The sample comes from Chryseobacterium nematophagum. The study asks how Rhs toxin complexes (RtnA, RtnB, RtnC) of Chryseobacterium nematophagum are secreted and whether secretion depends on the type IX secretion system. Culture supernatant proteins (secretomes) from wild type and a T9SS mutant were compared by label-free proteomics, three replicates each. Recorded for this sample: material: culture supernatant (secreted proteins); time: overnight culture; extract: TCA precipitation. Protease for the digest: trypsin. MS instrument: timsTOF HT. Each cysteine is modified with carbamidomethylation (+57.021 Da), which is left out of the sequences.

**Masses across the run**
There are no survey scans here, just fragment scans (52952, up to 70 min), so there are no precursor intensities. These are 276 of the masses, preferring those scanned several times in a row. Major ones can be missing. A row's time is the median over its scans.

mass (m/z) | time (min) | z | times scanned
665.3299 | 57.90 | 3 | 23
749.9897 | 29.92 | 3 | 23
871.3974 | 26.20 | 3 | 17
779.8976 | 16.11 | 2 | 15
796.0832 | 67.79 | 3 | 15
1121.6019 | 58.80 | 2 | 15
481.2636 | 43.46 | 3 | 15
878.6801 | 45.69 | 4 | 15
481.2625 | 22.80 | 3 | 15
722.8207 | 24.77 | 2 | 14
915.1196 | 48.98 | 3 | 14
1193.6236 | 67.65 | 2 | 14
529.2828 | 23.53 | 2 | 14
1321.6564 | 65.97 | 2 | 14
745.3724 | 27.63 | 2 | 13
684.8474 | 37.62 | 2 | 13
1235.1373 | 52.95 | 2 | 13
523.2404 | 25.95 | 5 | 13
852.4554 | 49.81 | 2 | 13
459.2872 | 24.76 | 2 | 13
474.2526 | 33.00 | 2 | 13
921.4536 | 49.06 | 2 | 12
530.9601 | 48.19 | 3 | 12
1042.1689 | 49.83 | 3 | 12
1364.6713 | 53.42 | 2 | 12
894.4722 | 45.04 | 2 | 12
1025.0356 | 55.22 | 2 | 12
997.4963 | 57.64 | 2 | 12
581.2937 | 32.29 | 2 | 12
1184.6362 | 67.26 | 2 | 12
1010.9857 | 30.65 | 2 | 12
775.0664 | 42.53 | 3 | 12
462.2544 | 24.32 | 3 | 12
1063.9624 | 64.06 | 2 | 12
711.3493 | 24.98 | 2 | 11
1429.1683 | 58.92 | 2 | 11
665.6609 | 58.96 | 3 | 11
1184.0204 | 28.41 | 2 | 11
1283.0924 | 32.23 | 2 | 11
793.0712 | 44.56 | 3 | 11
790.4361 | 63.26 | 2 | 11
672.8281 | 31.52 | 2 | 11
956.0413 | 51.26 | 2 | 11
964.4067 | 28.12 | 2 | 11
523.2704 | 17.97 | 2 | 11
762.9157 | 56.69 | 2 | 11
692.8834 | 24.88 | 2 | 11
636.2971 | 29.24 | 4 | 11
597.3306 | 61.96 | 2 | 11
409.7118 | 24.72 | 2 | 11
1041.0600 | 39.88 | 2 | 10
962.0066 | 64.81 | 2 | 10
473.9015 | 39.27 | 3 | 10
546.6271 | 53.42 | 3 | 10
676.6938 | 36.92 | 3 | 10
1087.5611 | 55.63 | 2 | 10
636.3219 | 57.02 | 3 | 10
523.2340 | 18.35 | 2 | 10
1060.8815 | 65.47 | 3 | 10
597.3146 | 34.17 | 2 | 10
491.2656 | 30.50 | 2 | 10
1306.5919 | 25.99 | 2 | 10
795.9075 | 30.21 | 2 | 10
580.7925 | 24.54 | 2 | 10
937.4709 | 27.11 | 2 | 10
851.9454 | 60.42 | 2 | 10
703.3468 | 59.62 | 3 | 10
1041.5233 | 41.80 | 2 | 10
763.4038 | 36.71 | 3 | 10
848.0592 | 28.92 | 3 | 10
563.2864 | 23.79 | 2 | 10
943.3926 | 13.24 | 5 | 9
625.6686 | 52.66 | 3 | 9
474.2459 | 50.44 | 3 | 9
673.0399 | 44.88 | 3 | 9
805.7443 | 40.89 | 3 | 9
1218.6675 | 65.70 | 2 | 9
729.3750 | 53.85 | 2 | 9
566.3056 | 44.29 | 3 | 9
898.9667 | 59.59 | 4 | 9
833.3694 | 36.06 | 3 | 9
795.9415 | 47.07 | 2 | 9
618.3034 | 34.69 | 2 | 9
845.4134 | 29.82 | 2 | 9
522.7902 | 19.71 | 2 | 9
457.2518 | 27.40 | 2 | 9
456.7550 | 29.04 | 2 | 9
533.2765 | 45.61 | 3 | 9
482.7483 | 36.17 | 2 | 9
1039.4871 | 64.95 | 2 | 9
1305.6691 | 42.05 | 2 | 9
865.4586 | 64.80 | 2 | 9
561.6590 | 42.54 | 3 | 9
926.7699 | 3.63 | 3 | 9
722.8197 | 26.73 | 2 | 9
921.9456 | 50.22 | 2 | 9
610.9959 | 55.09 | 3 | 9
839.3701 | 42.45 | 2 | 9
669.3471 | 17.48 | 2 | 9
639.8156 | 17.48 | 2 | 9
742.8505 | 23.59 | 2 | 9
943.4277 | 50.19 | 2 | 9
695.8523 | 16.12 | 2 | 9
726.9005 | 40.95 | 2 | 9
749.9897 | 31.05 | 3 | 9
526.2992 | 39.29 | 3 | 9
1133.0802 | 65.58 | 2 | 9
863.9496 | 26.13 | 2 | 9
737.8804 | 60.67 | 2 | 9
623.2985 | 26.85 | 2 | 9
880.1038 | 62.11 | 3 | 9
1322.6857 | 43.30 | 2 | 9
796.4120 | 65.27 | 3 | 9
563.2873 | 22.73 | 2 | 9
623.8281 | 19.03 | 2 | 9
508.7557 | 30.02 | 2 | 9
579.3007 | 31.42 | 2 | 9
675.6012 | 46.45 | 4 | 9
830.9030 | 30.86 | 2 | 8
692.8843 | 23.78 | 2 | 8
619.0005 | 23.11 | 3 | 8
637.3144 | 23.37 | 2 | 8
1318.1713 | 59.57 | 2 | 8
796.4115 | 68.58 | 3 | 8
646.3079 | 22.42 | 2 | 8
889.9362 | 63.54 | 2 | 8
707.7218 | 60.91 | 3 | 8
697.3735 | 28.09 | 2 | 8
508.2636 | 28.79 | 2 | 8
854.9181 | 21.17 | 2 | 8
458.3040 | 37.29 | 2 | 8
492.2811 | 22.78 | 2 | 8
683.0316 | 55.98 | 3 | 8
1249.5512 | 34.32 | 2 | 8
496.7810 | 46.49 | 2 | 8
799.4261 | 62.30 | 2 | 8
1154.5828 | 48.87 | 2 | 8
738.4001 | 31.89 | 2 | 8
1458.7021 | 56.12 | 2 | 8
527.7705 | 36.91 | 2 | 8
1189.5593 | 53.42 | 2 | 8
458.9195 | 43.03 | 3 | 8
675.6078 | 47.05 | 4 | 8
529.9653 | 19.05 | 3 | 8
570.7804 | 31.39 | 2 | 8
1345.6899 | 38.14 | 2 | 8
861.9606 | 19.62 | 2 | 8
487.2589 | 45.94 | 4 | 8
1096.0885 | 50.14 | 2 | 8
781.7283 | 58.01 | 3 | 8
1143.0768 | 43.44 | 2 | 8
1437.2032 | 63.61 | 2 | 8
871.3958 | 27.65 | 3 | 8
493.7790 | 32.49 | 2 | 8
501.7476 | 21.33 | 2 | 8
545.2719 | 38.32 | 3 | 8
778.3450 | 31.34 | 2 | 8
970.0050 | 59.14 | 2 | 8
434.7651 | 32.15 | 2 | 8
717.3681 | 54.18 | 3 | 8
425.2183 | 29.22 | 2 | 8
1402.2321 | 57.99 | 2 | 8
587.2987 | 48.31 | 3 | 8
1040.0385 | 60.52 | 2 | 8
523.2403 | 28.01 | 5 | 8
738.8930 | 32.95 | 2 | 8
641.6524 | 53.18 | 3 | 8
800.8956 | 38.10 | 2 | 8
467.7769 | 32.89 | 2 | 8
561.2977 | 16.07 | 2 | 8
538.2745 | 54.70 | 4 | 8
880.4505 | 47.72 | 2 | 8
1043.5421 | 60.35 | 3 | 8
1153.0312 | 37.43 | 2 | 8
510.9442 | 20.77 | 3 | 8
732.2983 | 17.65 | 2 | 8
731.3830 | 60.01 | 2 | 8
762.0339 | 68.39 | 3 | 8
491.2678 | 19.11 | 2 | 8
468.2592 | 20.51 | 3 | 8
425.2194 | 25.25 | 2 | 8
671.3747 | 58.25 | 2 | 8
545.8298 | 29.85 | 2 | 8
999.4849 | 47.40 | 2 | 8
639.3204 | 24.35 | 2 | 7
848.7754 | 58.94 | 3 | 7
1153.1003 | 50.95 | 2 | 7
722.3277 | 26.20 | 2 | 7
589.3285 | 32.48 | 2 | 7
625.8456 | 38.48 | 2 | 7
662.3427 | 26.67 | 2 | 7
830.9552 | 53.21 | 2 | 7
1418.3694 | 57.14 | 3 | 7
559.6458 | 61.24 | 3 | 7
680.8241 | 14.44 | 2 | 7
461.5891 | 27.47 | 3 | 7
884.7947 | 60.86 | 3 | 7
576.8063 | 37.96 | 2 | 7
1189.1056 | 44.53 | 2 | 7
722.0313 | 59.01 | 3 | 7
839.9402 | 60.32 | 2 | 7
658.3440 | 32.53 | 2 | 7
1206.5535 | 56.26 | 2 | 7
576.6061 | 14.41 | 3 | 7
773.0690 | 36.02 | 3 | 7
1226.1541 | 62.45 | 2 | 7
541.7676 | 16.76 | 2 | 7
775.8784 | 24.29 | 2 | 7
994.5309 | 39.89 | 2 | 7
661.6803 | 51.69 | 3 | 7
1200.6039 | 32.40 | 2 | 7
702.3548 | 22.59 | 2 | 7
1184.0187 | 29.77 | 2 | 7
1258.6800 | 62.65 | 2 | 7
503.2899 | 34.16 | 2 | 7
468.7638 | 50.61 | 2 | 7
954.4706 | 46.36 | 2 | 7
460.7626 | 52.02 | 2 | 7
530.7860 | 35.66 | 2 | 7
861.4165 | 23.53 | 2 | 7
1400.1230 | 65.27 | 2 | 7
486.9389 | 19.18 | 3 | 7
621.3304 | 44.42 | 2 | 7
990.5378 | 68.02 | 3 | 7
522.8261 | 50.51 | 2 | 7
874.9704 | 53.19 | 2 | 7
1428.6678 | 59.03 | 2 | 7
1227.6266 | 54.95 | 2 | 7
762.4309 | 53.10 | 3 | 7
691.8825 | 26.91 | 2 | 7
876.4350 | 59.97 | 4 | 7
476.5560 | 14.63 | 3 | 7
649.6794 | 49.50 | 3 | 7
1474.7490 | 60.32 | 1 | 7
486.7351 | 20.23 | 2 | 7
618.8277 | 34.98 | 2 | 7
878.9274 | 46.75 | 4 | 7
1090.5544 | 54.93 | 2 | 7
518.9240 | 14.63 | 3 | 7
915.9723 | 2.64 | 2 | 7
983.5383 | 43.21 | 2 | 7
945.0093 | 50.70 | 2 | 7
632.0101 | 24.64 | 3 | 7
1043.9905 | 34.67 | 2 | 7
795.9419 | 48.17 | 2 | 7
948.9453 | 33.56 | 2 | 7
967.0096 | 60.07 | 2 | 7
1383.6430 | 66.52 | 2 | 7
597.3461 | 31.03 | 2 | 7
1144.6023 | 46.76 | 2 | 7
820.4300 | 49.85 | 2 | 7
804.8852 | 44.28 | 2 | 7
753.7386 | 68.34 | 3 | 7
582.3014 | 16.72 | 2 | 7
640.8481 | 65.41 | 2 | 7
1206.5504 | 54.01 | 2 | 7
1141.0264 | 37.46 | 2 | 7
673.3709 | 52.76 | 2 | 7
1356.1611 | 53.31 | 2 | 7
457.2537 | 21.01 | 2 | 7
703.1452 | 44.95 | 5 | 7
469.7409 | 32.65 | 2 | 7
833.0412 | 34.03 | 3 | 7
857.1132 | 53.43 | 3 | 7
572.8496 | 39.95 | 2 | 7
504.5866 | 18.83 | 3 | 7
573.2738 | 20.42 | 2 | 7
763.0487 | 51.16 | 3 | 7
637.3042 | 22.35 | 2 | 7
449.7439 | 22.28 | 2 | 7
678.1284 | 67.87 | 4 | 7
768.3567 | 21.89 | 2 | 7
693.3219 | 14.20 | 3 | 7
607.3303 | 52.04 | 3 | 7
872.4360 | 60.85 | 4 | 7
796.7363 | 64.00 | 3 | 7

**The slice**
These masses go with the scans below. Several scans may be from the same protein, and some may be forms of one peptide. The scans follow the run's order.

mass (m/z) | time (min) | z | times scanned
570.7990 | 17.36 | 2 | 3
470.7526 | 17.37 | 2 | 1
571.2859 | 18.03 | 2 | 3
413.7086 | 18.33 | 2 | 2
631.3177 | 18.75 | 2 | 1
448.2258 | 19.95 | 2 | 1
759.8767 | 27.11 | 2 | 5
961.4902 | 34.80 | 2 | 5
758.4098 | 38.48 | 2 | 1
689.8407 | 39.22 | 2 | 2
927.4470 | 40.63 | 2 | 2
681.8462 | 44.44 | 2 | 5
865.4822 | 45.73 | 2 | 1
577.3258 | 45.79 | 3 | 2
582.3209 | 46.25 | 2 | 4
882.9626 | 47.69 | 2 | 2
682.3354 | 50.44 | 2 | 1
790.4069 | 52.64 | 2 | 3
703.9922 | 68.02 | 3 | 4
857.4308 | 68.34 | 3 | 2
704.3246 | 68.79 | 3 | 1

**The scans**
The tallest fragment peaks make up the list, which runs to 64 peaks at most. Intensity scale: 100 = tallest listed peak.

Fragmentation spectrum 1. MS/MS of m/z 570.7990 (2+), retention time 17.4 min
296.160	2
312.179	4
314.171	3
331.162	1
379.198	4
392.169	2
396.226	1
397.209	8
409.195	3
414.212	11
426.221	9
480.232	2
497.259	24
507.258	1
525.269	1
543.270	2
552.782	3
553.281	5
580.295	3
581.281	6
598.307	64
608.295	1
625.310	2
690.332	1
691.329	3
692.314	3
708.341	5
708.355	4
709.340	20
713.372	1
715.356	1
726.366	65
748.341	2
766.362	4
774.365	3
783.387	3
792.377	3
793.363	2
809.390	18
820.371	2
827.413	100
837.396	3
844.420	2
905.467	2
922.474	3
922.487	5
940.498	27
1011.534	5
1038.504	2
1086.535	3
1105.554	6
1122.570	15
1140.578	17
Peptide call: EALTQTANHR (prob. 0.90)
From: Elongation factor G (fusA, A0A3M7LG00)
Marked peaks: 312.179 -> y2 | 426.221 -> y3 | 497.259 -> y4 | 598.307 -> y5 | 726.366 -> y6 | 827.413 -> y7 | 414.212 -> y7 2+ | 940.498 -> y8 | 1011.534 -> y9 | 314.171 -> b3 | 715.356 -> b7 | 409.195 -> y3-NH3 | 480.232 -> y4-NH3 | 580.295 -> y5-H2O | 581.281 -> y5-NH3 | 708.355 -> y6-H2O | 709.340 -> y6-NH3 | 922.487 -> y8-H2O | 296.160 -> b3-H2O | 397.209 -> b4-H2O | 525.269 -> b5-H2O | 1140.578 -> precursor | 331.162 -> int. TQT

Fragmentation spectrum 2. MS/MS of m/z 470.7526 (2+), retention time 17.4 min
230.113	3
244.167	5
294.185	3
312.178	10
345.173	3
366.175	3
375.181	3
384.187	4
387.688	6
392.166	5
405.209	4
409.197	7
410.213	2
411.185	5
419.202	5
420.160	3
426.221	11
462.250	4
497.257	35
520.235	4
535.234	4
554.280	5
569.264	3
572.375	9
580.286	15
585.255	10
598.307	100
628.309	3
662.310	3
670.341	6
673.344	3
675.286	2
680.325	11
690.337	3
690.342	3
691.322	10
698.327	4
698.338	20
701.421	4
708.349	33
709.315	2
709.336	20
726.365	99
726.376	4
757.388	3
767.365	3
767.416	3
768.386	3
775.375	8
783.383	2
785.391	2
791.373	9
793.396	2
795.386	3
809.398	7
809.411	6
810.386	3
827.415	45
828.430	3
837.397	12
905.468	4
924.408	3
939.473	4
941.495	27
Relative to scan 1, the neutral mass is about 200.09 Da lighter. Shared peaks include that scan's y2, y3, y4, y5, y6 and y7.
Peptide call: LTQTANHR (prob. 0.99)
From: Elongation factor G (fusA, A0A3M7LG00)
Marked peaks: 312.178 -> y2 | 426.221 -> y3 | 497.257 -> y4 | 598.307 -> y5 | 726.365 -> y6 | 827.415 -> y7 | 409.197 -> y3-NH3 | 708.349 -> y6-H2O | 709.336 -> y6-NH3 | 809.398 -> y7-H2O | 810.386 -> y7-NH3 | 405.209 -> y7-H2O 2+ | 375.181 -> b7-NH3 2+ | 230.113 -> int. TQ

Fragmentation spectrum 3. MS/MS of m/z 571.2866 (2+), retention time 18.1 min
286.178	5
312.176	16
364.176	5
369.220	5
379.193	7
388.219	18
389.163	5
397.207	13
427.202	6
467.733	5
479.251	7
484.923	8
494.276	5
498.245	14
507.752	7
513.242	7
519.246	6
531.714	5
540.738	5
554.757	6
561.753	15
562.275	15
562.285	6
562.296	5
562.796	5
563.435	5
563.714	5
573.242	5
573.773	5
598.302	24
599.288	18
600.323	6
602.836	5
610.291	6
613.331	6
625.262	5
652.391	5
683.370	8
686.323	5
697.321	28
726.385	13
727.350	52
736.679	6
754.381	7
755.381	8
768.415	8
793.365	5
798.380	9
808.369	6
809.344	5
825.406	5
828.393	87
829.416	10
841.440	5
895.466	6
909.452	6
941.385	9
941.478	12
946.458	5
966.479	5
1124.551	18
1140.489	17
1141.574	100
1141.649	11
Relative to scan 1, this peptide measures about 0.98 Da heavier. Recurring here: that scan's y2. Moved by the same mass: that scan's y3 to 427.202, y4 to 498.245, y5 to 599.288, y6 to 727.350, y7 to 828.393.
Peptide call: EALTQTAN(+0.98)HR (prob. 0.90)
From: Elongation factor G (fusA, A0A3M7LG00)
Marked peaks: 312.176 -> y2 | 427.202 -> y3 | 498.245 -> y4 | 599.288 -> y5 | 727.350 -> y6 | 364.176 -> y6 2+ | 828.393 -> y7 | 941.478 -> y8 | 397.207 -> b4-H2O | 286.178 -> a3 | 562.275 -> precursor-H2O 2+

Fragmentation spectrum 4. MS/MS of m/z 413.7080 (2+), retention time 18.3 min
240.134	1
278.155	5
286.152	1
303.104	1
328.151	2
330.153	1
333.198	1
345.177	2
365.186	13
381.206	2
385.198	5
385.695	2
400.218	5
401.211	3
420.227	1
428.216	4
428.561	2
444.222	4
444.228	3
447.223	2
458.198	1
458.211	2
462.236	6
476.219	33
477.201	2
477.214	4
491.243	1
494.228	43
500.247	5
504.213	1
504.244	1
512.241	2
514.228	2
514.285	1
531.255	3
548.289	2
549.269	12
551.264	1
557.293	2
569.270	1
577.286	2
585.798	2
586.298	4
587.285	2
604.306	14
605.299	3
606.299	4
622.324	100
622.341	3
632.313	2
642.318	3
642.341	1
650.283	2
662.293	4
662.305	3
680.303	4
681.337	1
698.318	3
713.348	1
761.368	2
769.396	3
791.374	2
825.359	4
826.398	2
Peptide call: GFKESMK (prob. 0.90)
From: Elongation factor G (fusA, A0A3M7LG00)
Marked peaks: 278.155 -> y2 | 365.186 -> y3 | 494.228 -> y4 | 622.324 -> y5 | 769.396 -> y6 | 385.198 -> y6 2+ | 333.198 -> b3 | 462.236 -> b4 | 549.269 -> b5 | 680.303 -> b6 | 476.219 -> y4-H2O | 477.201 -> y4-NH3 | 604.306 -> y5-H2O | 605.299 -> y5-NH3 | 444.222 -> b4-H2O | 531.255 -> b5-H2O | 662.293 -> b6-H2O | 345.177 -> int. KES

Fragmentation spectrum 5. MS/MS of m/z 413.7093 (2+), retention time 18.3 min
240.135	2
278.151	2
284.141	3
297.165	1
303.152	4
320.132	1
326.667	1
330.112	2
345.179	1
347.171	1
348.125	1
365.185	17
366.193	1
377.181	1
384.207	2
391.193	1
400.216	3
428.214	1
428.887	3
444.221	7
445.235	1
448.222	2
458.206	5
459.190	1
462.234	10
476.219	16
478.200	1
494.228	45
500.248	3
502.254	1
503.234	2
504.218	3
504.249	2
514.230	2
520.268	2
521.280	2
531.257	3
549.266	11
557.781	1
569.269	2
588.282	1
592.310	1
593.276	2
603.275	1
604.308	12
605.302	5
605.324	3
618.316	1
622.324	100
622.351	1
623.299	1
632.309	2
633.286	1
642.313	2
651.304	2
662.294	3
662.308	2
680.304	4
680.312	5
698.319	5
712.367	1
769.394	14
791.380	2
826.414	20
The same precursor as scan 4 and at about the same time. Recurring here: scan 4's b4, b5, b6, y2, y3, y4, y5 and y6.
Peptide call: GFKESMK (prob. 0.99)
From: Elongation factor G (fusA, A0A3M7LG00)
Marked peaks: 278.151 -> y2 | 365.185 -> y3 | 494.228 -> y4 | 622.324 -> y5 | 769.394 -> y6 | 462.234 -> b4 | 549.266 -> b5 | 680.304 -> b6 | 347.171 -> y3-H2O | 476.219 -> y4-H2O | 604.308 -> y5-H2O | 605.302 -> y5-NH3 | 303.152 -> y5-NH3 2+ | 444.221 -> b4-H2O | 531.257 -> b5-H2O | 662.294 -> b6-H2O | 826.414 -> precursor | 330.112 -> int. ESM-H2O | 345.179 -> int. KES | 348.125 -> int. ESM

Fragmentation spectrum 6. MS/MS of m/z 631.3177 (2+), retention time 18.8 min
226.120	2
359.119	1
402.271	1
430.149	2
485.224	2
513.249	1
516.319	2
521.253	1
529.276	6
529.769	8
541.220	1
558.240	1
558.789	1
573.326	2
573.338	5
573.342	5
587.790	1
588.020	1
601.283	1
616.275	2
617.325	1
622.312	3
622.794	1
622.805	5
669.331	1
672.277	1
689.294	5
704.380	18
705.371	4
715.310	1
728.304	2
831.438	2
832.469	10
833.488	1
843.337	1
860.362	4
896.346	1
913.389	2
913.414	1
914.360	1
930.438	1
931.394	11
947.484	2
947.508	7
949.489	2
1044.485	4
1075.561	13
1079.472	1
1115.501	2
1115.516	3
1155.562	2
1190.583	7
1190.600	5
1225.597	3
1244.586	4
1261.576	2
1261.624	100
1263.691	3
Peptide call: ADQDKMGNALAK (prob. 0.99)
From: Elongation factor G (fusA, A0A3M7LG00)
Marked peaks: 402.271 -> y4 | 516.319 -> y5 | 573.338 -> y6 | 704.380 -> y7 | 832.469 -> y8 | 947.508 -> y9 | 1075.561 -> y10 | 1190.583 -> y11 | 689.294 -> b6 | 860.362 -> b8 | 931.394 -> b9 | 1044.485 -> b10 | 1115.516 -> b11 | 529.276 -> y10-H2O 2+ | 529.769 -> y10-NH3 2+ | 541.220 -> b5-NH3 | 672.277 -> b6-NH3 | 728.304 -> b7-H2O | 843.337 -> b8-NH3 | 913.389 -> b9-H2O | 914.360 -> b9-NH3 | 622.312 -> precursor-H2O 2+ | 622.805 -> precursor-NH3 2+ | 1261.624 -> precursor | 359.119 -> int. DQD

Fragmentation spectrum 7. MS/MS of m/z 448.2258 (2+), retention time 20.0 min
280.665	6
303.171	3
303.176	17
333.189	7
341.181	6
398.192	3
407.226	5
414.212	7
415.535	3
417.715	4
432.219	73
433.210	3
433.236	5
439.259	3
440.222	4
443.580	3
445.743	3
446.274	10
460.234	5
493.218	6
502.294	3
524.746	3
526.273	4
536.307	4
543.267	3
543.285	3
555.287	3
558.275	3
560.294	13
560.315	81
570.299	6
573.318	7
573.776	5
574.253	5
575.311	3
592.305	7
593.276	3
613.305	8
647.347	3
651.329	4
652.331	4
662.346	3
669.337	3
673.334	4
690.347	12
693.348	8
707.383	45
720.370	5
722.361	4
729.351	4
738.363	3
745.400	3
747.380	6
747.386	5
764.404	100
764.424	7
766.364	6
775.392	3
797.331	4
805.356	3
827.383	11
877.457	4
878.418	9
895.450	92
Peptide call: MGFKEAGR (prob. 0.99)
From: Elongation factor G (fusA, A0A3M7LG00)
Marked peaks: 303.176 -> y3 | 432.219 -> y4 | 560.315 -> y5 | 707.383 -> y6 | 764.404 -> y7 | 593.276 -> b5 | 414.212 -> y4-H2O | 543.285 -> y5-NH3 | 747.380 -> y7-NH3 | 895.450 -> precursor | 333.189 -> int. GFK

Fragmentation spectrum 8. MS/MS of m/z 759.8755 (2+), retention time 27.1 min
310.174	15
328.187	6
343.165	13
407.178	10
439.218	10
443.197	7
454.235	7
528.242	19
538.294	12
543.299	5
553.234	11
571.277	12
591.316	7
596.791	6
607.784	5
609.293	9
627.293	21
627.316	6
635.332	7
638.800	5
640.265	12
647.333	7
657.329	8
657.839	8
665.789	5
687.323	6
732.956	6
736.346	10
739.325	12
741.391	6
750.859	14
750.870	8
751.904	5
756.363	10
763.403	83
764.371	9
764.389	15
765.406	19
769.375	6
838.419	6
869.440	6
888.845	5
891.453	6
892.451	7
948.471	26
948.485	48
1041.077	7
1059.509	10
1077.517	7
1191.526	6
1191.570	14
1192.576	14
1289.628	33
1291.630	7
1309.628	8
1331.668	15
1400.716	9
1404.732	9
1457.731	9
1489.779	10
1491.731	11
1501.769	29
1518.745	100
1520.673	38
Peptide call: VEVNQ(+0.98)GQPQVEYK (prob. 0.90); alternatively VEVN(+0.98)QGQPQVEYK (prob. 0.10)
The site of the modification is ambiguous.
From: Elongation factor G (fusA, A0A3M7LG00)
Marked peaks for the first candidate: 310.174 -> y2 | 439.218 -> y3 | 538.294 -> y4 | 763.403 -> y6 | 891.453 -> y7 | 948.485 -> y8 | 1077.517 -> y9 | 1191.570 -> y10 | 328.187 -> b3 | 571.277 -> b5 | 756.363 -> b7 | 1059.509 -> y9-H2O | 739.325 -> b7-NH3 | 1192.576 -> b11-NH3 | 750.870 -> precursor-H2O 2+ | 1518.745 -> precursor | 343.165 -> int. EVN | 454.235 -> int. PQVE | 892.451 -> y7 isotope

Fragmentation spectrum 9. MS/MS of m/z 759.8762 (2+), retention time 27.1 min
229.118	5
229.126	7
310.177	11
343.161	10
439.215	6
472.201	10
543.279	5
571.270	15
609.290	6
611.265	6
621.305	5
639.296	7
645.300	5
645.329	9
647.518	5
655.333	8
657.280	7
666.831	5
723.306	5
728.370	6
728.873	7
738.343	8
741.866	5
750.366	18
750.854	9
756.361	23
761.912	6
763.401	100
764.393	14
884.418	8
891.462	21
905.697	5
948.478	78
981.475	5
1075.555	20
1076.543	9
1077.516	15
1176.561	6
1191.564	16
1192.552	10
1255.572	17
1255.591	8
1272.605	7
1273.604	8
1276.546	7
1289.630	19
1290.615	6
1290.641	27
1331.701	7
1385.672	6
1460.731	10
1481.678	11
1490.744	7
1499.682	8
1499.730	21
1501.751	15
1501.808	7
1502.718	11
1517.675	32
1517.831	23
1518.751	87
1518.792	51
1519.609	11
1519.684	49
The same precursor as scan 8 and at about the same time. Recurring here: scan 8's b7, y2, y3, y6, y7, y8, y9 and y10.
Peptide call: VEVNQ(+0.98)GQPQVEYK (prob. 0.75); alternatively VEVN(+0.98)QGQPQVEYK (prob. 0.20)
The site of the modification is ambiguous.
From: Elongation factor G (fusA, A0A3M7LG00)
Marked peaks for the first candidate: 310.177 -> y2 | 439.215 -> y3 | 763.401 -> y6 | 891.462 -> y7 | 948.478 -> y8 | 1077.516 -> y9 | 1191.564 -> y10 | 1290.641 -> y11 | 229.118 -> b2 | 571.270 -> b5 | 756.361 -> b7 | 981.475 -> b9 | 1272.605 -> y11-H2O | 1273.604 -> y11-NH3 | 611.265 -> b6-NH3 | 738.343 -> b7-H2O | 1192.552 -> b11-NH3 | 543.279 -> a5 | 1518.751 -> precursor | 343.161 -> int. EVN | 472.201 -> int. EVNQ(+0.98)

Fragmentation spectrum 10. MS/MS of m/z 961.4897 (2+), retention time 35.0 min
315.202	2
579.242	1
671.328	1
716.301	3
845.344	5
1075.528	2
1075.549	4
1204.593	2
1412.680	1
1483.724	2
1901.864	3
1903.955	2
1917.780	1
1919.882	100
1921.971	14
Peptide call: EFKVEVNQGQPQVEYK (prob. 0.60)
From: Elongation factor G (fusA, A0A3M7LG00), if the peptide is right
Marked peaks: 1921.971 -> precursor

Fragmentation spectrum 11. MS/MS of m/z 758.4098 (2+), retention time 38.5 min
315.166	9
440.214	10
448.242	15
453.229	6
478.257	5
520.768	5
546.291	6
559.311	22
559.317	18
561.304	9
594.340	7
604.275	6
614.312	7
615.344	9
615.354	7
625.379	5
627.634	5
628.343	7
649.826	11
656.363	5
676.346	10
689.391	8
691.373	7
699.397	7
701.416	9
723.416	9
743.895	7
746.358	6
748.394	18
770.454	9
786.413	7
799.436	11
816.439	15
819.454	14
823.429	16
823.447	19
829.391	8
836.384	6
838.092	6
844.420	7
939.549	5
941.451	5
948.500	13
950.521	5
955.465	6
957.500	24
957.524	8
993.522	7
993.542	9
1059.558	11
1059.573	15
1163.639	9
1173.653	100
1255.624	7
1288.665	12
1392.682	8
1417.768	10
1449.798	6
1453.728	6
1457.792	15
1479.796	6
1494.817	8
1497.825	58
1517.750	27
Peptide call: GGN(+0.98)IPKEFIPSVEK (prob. 0.80)
From: Elongation factor G (fusA, A0A3M7LG00), if the peptide is right
Marked peaks: 559.311 -> y5 | 819.454 -> y7 | 948.500 -> y8 | 1173.653 -> y10 | 440.214 -> b5 | 844.420 -> b8 | 957.500 -> b9 | 1059.573 -> y9-NH3 | 676.346 -> b13-H2O 2+

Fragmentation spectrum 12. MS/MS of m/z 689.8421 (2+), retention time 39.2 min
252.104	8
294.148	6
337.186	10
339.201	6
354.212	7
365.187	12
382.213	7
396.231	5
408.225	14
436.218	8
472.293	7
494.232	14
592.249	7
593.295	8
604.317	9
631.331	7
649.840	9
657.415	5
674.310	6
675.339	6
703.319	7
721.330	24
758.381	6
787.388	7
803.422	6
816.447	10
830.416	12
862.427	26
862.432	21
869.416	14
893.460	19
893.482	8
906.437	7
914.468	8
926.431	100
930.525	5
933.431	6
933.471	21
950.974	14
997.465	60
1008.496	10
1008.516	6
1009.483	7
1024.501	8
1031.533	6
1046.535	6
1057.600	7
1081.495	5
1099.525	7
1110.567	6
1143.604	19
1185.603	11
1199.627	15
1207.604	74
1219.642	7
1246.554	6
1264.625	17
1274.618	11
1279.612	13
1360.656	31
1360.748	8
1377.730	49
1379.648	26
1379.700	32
Peptide call: NGPLAGFEVEAM(+15.99)K (prob. 0.99)
From: Elongation factor G (fusA, A0A3M7LG00)
Marked peaks: 294.148 -> y2 | 365.187 -> y3 | 494.232 -> y4 | 593.295 -> y5 | 869.416 -> y7 | 926.431 -> y8 | 997.465 -> y9 | 1110.567 -> y10 | 1207.604 -> y11 | 1264.625 -> y12 | 382.213 -> b4 | 862.432 -> y8-CH4SO | 933.471 -> y9-CH4SO | 1143.604 -> y11-CH4SO | 436.218 -> b5-NH3 | 354.212 -> a4 | 339.201 -> int. GPLA

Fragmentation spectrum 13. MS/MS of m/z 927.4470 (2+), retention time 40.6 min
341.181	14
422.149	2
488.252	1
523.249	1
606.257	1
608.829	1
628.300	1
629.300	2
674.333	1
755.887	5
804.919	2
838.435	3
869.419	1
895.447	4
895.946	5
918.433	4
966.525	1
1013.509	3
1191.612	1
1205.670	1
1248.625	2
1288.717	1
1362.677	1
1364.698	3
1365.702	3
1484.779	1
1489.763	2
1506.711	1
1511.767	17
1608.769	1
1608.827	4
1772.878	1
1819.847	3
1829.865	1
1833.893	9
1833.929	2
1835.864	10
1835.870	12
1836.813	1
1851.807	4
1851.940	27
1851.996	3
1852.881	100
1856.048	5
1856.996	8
Peptide call: ESM(+15.99)KNGPLAGFEVEAMK (prob. 0.60)
From: Elongation factor G (fusA, A0A3M7LG00), if the peptide is right
Marked peaks: 1191.612 -> y11 | 1248.625 -> y12 | 1362.677 -> y13 | 606.257 -> b5 | 895.447 -> precursor-CH4SO 2+ | 918.433 -> precursor-H2O 2+ | 895.946 -> precursor-CH4SO 2+ isotope

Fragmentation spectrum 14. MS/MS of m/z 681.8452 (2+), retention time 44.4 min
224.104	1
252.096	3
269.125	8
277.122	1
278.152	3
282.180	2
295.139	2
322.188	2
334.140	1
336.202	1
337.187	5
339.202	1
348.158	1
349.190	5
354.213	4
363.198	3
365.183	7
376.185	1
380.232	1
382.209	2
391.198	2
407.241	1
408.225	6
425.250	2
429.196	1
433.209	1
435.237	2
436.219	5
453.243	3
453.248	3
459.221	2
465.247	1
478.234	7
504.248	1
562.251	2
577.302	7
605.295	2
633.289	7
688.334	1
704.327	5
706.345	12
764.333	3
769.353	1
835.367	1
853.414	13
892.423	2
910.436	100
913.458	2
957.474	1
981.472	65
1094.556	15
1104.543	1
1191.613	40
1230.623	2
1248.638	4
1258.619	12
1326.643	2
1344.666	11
Against scan 12, the neutral mass is about 15.99 Da lighter. Recurring here: scan 12's b4. Moved by the same mass: that scan's y2 to 278.152, y3 to 349.190, y4 to 478.234, y5 to 577.302, y7 to 853.414.
Peptide call: NGPLAGFEVEAMK (prob. 0.99)
From: Elongation factor G (fusA, A0A3M7LG00)
Marked peaks: 278.152 -> y2 | 349.190 -> y3 | 478.234 -> y4 | 577.302 -> y5 | 706.345 -> y6 | 853.414 -> y7 | 910.436 -> y8 | 981.472 -> y9 | 1094.556 -> y10 | 1191.613 -> y11 | 1248.638 -> y12 | 269.125 -> b3 | 382.209 -> b4 | 453.243 -> b5 | 688.334 -> y6-H2O | 892.423 -> y8-H2O | 1230.623 -> y12-H2O | 252.096 -> b3-NH3 | 365.183 -> b4-NH3 | 435.237 -> b5-H2O | 436.219 -> b5-NH3 | 769.353 -> b8-NH3 | 354.213 -> a4 | 425.250 -> a5 | 282.180 -> int. PLA | 334.140 -> int. GFE | 339.202 -> int. GPLA | 376.185 -> int. FEV | 429.196 -> int. EVEA | 433.209 -> int. GFEV

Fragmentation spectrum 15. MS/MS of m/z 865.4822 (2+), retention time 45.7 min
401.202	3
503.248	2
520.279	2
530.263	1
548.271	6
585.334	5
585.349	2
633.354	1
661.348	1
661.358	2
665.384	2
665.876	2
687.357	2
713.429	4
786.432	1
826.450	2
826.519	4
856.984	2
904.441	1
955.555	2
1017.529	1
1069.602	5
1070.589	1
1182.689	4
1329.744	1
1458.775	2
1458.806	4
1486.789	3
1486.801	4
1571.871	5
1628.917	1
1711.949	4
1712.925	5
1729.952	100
Peptide call: TGLEFINEIKGGNIPK (prob. 0.99)
From: Elongation factor G (fusA, A0A3M7LG00)
Marked peaks: 585.334 -> y6 | 713.429 -> y7 | 826.519 -> y8 | 955.555 -> y9 | 1069.602 -> y10 | 1182.689 -> y11 | 1329.744 -> y12 | 665.384 -> y12 2+ | 1458.806 -> y13 | 1571.871 -> y14 | 786.432 -> y14 2+ | 1628.917 -> y15 | 401.202 -> b4 | 548.271 -> b5 | 661.358 -> b6 | 904.441 -> b8 | 1017.529 -> b9 | 687.357 -> b13 2+ | 1486.789 -> b14 | 530.263 -> b5-H2O | 520.279 -> a5 | 1729.952 -> precursor

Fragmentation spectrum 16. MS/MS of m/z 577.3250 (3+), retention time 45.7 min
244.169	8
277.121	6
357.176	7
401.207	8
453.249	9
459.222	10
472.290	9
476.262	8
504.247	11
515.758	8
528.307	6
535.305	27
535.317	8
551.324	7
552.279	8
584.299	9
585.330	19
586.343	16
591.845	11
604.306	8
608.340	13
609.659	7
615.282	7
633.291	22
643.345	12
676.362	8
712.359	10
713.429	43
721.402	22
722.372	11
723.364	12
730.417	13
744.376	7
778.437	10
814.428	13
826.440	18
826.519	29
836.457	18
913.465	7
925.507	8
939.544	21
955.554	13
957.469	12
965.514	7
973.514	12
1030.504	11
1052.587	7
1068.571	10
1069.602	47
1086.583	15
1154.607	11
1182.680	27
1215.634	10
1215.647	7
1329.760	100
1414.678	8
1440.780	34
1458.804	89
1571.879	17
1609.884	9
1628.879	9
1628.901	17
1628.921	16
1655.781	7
Same neutral mass as scan 15, at another charge and at about the same time. Recurring here: scan 15's y8, y9, y10, y11, y12, y13, y14 and y15.
Peptide call: TGLEFINEIKGGNIPK (prob. 0.99)
From: Elongation factor G (fusA, A0A3M7LG00)
Marked peaks: 244.169 -> y2 | 528.307 -> y5 | 585.330 -> y6 | 713.429 -> y7 | 826.519 -> y8 | 955.554 -> y9 | 1069.602 -> y10 | 535.305 -> y10 2+ | 1182.680 -> y11 | 591.845 -> y11 2+ | 1329.760 -> y12 | 1458.804 -> y13 | 1571.879 -> y14 | 1628.901 -> y15 | 401.207 -> b4 | 1052.587 -> y10-NH3 | 1440.780 -> y13-H2O | 721.402 -> y13-NH3 2+ | 643.345 -> b6-H2O | 277.121 -> int. EF | 357.176 -> int. INE | 504.247 -> int. EFIN

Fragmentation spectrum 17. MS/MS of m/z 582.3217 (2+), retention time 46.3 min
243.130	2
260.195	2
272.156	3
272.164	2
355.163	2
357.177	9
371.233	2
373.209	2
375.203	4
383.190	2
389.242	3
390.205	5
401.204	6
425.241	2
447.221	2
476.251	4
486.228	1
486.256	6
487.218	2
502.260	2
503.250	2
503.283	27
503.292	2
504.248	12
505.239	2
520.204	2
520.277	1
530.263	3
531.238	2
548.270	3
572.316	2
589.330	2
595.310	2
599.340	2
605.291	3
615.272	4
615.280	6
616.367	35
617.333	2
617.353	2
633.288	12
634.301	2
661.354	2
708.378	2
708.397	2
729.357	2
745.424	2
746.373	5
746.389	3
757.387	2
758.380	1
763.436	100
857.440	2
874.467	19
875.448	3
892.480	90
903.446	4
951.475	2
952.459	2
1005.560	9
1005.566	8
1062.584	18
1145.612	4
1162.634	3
Against scan 15, this peptide measures about 566.32 Da lighter. The peaks in common include scan 15's b4, b5 and b6. Shifted by that mass: that scan's y8 to 260.195 (y2 here), y9 to 389.242 (y3 here), y10 to 503.283 (y4 here), y11 to 616.367 (y5 here), y12 to 763.436 (y6 here).
Peptide call: TGLEFINEIK (prob. 0.99)
From: Elongation factor G (fusA, A0A3M7LG00)
Marked peaks: 260.195 -> y2 | 389.242 -> y3 | 503.283 -> y4 | 616.367 -> y5 | 763.436 -> y6 | 892.480 -> y7 | 1005.560 -> y8 | 1062.584 -> y9 | 272.164 -> b3 | 401.204 -> b4 | 548.270 -> b5 | 661.354 -> b6 | 371.233 -> y3-H2O | 486.256 -> y4-NH3 | 599.340 -> y5-NH3 | 745.424 -> y6-H2O | 874.467 -> y7-H2O | 875.448 -> y7-NH3 | 383.190 -> b4-H2O | 530.263 -> b5-H2O | 757.387 -> b7-H2O | 758.380 -> b7-NH3 | 373.209 -> a4 | 520.277 -> a5 | 357.177 -> int. INE | 375.203 -> int. FIN | 390.205 -> int. LEF | 447.221 -> int. GLEF | 504.248 -> int. EFIN

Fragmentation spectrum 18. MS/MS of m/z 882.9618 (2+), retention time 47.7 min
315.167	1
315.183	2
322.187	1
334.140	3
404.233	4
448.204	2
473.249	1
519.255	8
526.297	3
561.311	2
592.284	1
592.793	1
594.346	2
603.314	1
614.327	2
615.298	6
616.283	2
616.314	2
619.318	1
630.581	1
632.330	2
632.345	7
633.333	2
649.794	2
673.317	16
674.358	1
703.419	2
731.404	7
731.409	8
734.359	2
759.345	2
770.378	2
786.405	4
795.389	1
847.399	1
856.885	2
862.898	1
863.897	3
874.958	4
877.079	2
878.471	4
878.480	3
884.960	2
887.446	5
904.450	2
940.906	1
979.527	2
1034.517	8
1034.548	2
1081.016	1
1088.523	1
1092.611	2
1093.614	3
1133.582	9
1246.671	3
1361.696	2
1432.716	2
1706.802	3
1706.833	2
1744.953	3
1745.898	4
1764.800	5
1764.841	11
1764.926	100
Peptide call: GKFADIVFTIGPADEGK (prob. 0.99)
From: Elongation factor G (fusA, A0A3M7LG00)
Marked peaks: 448.204 -> y4 | 673.317 -> y7 | 786.405 -> y8 | 887.446 -> y9 | 1034.517 -> y10 | 1133.582 -> y11 | 1361.696 -> y13 | 1432.716 -> y14 | 404.233 -> b4 | 519.255 -> b5 | 632.345 -> b6 | 731.409 -> b7 | 878.480 -> b8 | 979.527 -> b9 | 1092.611 -> b10 | 1246.671 -> b12 | 315.167 -> y3-H2O | 315.183 -> b3-H2O | 614.327 -> b6-H2O | 703.419 -> a7 | 1764.926 -> precursor | 334.140 -> int. FAD | 1093.614 -> b10 isotope

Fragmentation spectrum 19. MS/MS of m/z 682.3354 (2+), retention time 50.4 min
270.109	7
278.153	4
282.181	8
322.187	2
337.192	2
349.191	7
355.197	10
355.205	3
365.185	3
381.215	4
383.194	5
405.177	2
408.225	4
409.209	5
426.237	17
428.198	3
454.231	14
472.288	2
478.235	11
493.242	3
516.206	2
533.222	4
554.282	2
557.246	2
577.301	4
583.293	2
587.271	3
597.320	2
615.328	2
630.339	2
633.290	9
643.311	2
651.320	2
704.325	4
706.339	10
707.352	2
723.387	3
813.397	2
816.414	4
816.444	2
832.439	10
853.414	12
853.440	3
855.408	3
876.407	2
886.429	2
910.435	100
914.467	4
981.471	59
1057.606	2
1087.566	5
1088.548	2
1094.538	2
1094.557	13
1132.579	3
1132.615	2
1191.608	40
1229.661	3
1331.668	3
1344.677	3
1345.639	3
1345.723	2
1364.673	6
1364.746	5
Against scan 14, the neutral mass is about 0.98 Da heavier. The peaks in common include scan 14's y4, y5, y6, y7, y8, y9, y10 and y11. Moved by the same mass: scan 14's b3 to 270.109, b4 to 383.194, b5 to 454.231.
Peptide call: N(+0.98)GPLAGFEVEAMK (prob. 0.98)
From: Elongation factor G (fusA, A0A3M7LG00)
Marked peaks: 278.153 -> y2 | 349.191 -> y3 | 478.235 -> y4 | 577.301 -> y5 | 706.339 -> y6 | 853.414 -> y7 | 910.435 -> y8 | 981.471 -> y9 | 1094.557 -> y10 | 1191.608 -> y11 | 270.109 -> b3 | 383.194 -> b4 | 454.231 -> b5 | 886.429 -> b9 | 365.185 -> b4-H2O | 493.242 -> b6-H2O | 355.197 -> a4 | 426.237 -> a5 | 282.181 -> int. PLA | 405.177 -> int. AGFE

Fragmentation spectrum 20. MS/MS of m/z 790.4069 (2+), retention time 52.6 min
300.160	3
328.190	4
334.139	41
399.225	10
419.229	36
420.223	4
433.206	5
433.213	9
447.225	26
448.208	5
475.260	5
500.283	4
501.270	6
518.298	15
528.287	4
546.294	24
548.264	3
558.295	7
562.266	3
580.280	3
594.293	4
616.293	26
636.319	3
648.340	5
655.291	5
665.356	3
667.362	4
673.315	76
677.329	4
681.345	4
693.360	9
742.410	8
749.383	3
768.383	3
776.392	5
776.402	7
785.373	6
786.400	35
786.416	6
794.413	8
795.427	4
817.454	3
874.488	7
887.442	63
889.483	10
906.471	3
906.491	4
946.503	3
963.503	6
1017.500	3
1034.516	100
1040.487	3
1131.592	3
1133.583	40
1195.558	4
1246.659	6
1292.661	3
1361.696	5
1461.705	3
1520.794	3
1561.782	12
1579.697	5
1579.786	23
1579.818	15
Compared with scan 18, this peptide measures about 185.11 Da lighter. Recurring here: scan 18's y4, y7, y8, y9, y10, y11 and y13. Shifted by that mass: that scan's b5 to 334.139 (b3 here), b6 to 447.225 (b4 here), b7 to 546.294 (b5 here), b8 to 693.360 (b6 here), b9 to 794.413 (b7 here).
Peptide call: FADIVFTIGPADEGK (prob. 0.99)
From: Elongation factor G (fusA, A0A3M7LG00)
Marked peaks: 448.208 -> y4 | 616.293 -> y6 | 673.315 -> y7 | 786.400 -> y8 | 887.442 -> y9 | 1034.516 -> y10 | 1133.583 -> y11 | 1246.659 -> y12 | 1361.696 -> y13 | 681.345 -> y13 2+ | 334.139 -> b3 | 447.225 -> b4 | 546.294 -> b5 | 693.360 -> b6 | 794.413 -> b7 | 768.383 -> y8-H2O | 558.295 -> y11-H2O 2+ | 528.287 -> b5-H2O | 776.402 -> b7-H2O | 889.483 -> b8-H2O | 946.503 -> b9-H2O | 419.229 -> a4 | 518.298 -> a5 | 399.225 -> int. ADIV

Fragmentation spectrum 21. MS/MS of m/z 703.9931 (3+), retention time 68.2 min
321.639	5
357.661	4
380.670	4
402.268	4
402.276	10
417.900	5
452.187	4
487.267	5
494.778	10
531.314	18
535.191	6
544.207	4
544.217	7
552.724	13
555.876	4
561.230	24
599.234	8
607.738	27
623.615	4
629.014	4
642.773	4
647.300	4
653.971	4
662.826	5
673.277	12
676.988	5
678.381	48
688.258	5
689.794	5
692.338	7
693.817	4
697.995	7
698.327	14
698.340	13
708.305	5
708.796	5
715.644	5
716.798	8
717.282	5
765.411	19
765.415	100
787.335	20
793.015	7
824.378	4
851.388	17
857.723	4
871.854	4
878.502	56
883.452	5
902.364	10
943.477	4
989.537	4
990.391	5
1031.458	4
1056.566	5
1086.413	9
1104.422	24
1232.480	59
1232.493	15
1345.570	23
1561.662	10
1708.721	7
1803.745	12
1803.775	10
Peptide call: DGSYHQVDSDQLSFELAAK (prob. 0.99)
From: Elongation factor G (fusA, A0A3M7LG00)
Marked peaks: 402.268 -> y4 | 531.314 -> y5 | 678.381 -> y6 | 765.415 -> y7 | 878.502 -> y8 | 688.258 -> b6 | 787.335 -> b7 | 902.364 -> b8 | 1104.422 -> b10 | 552.724 -> b10 2+ | 1232.480 -> b11 | 1345.570 -> b12 | 673.277 -> b12 2+ | 716.798 -> b13 2+ | 1708.721 -> b15 | 989.537 -> y9-NH3 | 494.778 -> y9-H2O 2+ | 1086.413 -> b10-H2O | 544.207 -> b10-NH3 2+ | 607.738 -> b11-H2O 2+ | 1561.662 -> b14-H2O | 1803.775 -> b16-H2O | 697.995 -> precursor-H2O 3+ | 698.327 -> precursor-NH3 3+

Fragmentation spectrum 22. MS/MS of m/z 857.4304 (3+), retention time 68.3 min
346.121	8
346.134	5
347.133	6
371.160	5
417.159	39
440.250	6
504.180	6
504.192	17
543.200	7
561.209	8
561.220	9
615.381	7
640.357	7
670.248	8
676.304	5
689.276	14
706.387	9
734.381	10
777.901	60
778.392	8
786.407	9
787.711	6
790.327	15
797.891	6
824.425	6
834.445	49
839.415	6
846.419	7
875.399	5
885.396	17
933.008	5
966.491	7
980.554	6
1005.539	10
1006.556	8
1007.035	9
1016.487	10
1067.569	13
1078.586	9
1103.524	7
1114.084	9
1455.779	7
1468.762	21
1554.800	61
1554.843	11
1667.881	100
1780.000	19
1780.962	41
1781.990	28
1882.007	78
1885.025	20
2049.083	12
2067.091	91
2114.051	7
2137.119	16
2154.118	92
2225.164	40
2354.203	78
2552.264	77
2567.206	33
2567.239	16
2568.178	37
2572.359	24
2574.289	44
Peptide call: TDEASGQTIISGMGELHLDIIVDR (prob. 0.99)
From: Elongation factor G (fusA, A0A3M7LG00)
Marked peaks: 615.381 -> y5 | 980.554 -> y8 | 640.357 -> y11 2+ | 734.381 -> y13 2+ | 1554.800 -> y14 | 777.901 -> y14 2+ | 1667.881 -> y15 | 834.445 -> y15 2+ | 1780.962 -> y16 | 1882.007 -> y17 | 1005.539 -> y18 2+ | 2067.091 -> y19 | 2154.118 -> y20 | 2225.164 -> y21 | 2354.203 -> y22 | 346.121 -> b3 | 417.159 -> b4 | 504.192 -> b5 | 561.220 -> b6 | 689.276 -> b7 | 790.327 -> b8 | 1016.487 -> b10 | 1103.524 -> b11 | 933.008 -> y17-NH3 2+ | 2049.083 -> y19-H2O | 2137.119 -> y20-NH3 | 543.200 -> b6-H2O | 885.396 -> b9-H2O

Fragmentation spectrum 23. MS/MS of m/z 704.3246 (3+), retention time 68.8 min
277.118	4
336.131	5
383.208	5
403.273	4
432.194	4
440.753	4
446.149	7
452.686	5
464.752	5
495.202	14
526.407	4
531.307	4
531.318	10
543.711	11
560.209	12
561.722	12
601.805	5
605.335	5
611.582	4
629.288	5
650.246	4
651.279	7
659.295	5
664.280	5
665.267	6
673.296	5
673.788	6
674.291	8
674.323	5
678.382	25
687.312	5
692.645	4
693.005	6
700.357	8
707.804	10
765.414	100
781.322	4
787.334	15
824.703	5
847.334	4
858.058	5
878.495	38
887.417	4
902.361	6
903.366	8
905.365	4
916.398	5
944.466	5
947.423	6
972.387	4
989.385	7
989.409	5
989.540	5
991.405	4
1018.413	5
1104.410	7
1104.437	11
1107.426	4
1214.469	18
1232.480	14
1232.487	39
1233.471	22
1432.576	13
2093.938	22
Peptide call: DGSYHQVDSDQLSFELAAK isolated at M+1 (prob. 0.80); alternatively DGSYHQVDSDQ(+0.98)LSFELAAK (prob. 0.10)
The extra dalton could be deamidation or an isotope peak.
From: Elongation factor G (fusA, A0A3M7LG00)
Marked peaks for the first candidate: 531.318 -> y5 | 678.382 -> y6 | 765.414 -> y7 | 383.208 -> y7 2+ | 878.495 -> y8 | 560.209 -> b5 | 787.334 -> b7 | 902.361 -> b8 | 989.385 -> b9 | 495.202 -> b9 2+ | 1104.410 -> b10 | 1232.480 -> b11 | 1432.576 -> b13 | 989.540 -> y9-NH3 | 543.711 -> b10-H2O 2+ | 1214.469 -> b11-H2O | 664.280 -> b12-H2O 2+ | 707.804 -> b13-H2O 2+ | 781.322 -> b14-H2O 2+ | 277.118 -> int. FE | 446.149 -> int. DSDQ | 903.366 -> b8 isotope

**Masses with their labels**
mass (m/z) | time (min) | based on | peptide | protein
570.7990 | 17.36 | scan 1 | EALTQTANHR | fusA
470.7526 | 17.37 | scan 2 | LTQTANHR | fusA
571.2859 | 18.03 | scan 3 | EALTQTAN(+0.98)HR | fusA
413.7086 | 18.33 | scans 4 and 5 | GFKESMK | fusA
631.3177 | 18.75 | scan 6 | ADQDKMGNALAK | fusA
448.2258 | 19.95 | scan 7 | MGFKEAGR | fusA
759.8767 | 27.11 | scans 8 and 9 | VEVNQ(+0.98)GQPQVEYK (site uncertain) | fusA
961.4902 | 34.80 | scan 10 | EFKVEVNQGQPQVEYK (uncertain) | fusA, if the peptide is right
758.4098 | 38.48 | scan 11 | GGN(+0.98)IPKEFIPSVEK (uncertain) | fusA, if the peptide is right
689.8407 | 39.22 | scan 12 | NGPLAGFEVEAM(+15.99)K | fusA
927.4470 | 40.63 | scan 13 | ESM(+15.99)KNGPLAGFEVEAMK (uncertain) | fusA, if the peptide is right
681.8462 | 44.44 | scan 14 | NGPLAGFEVEAMK | fusA
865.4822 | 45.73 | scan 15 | TGLEFINEIKGGNIPK | fusA
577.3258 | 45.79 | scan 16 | TGLEFINEIKGGNIPK | fusA
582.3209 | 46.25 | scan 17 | TGLEFINEIK | fusA
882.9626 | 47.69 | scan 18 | GKFADIVFTIGPADEGK | fusA
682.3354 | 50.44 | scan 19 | N(+0.98)GPLAGFEVEAMK | fusA
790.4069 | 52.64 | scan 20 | FADIVFTIGPADEGK | fusA
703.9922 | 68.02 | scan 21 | DGSYHQVDSDQLSFELAAK | fusA
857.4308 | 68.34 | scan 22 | TDEASGQTIISGMGELHLDIIVDR | fusA
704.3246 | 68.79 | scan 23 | DGSYHQVDSDQLSFELAAK isolated at M+1 (uncertain) | fusA

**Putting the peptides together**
- Scans 1, 2, 3, 4, 5, 6, 7, 8, 9, 12, 14, 15, 16, 17, 18, 19, 20, 21, 22 and 23: 13 peptides of Elongation factor G (fusA, A0A3M7LG00). These scans cover residues 430-441, 453-476, 483-505, 516-548, 557-576 and 581-607 of its 705 residues. Scans 10, 11 and 13 may belong here too.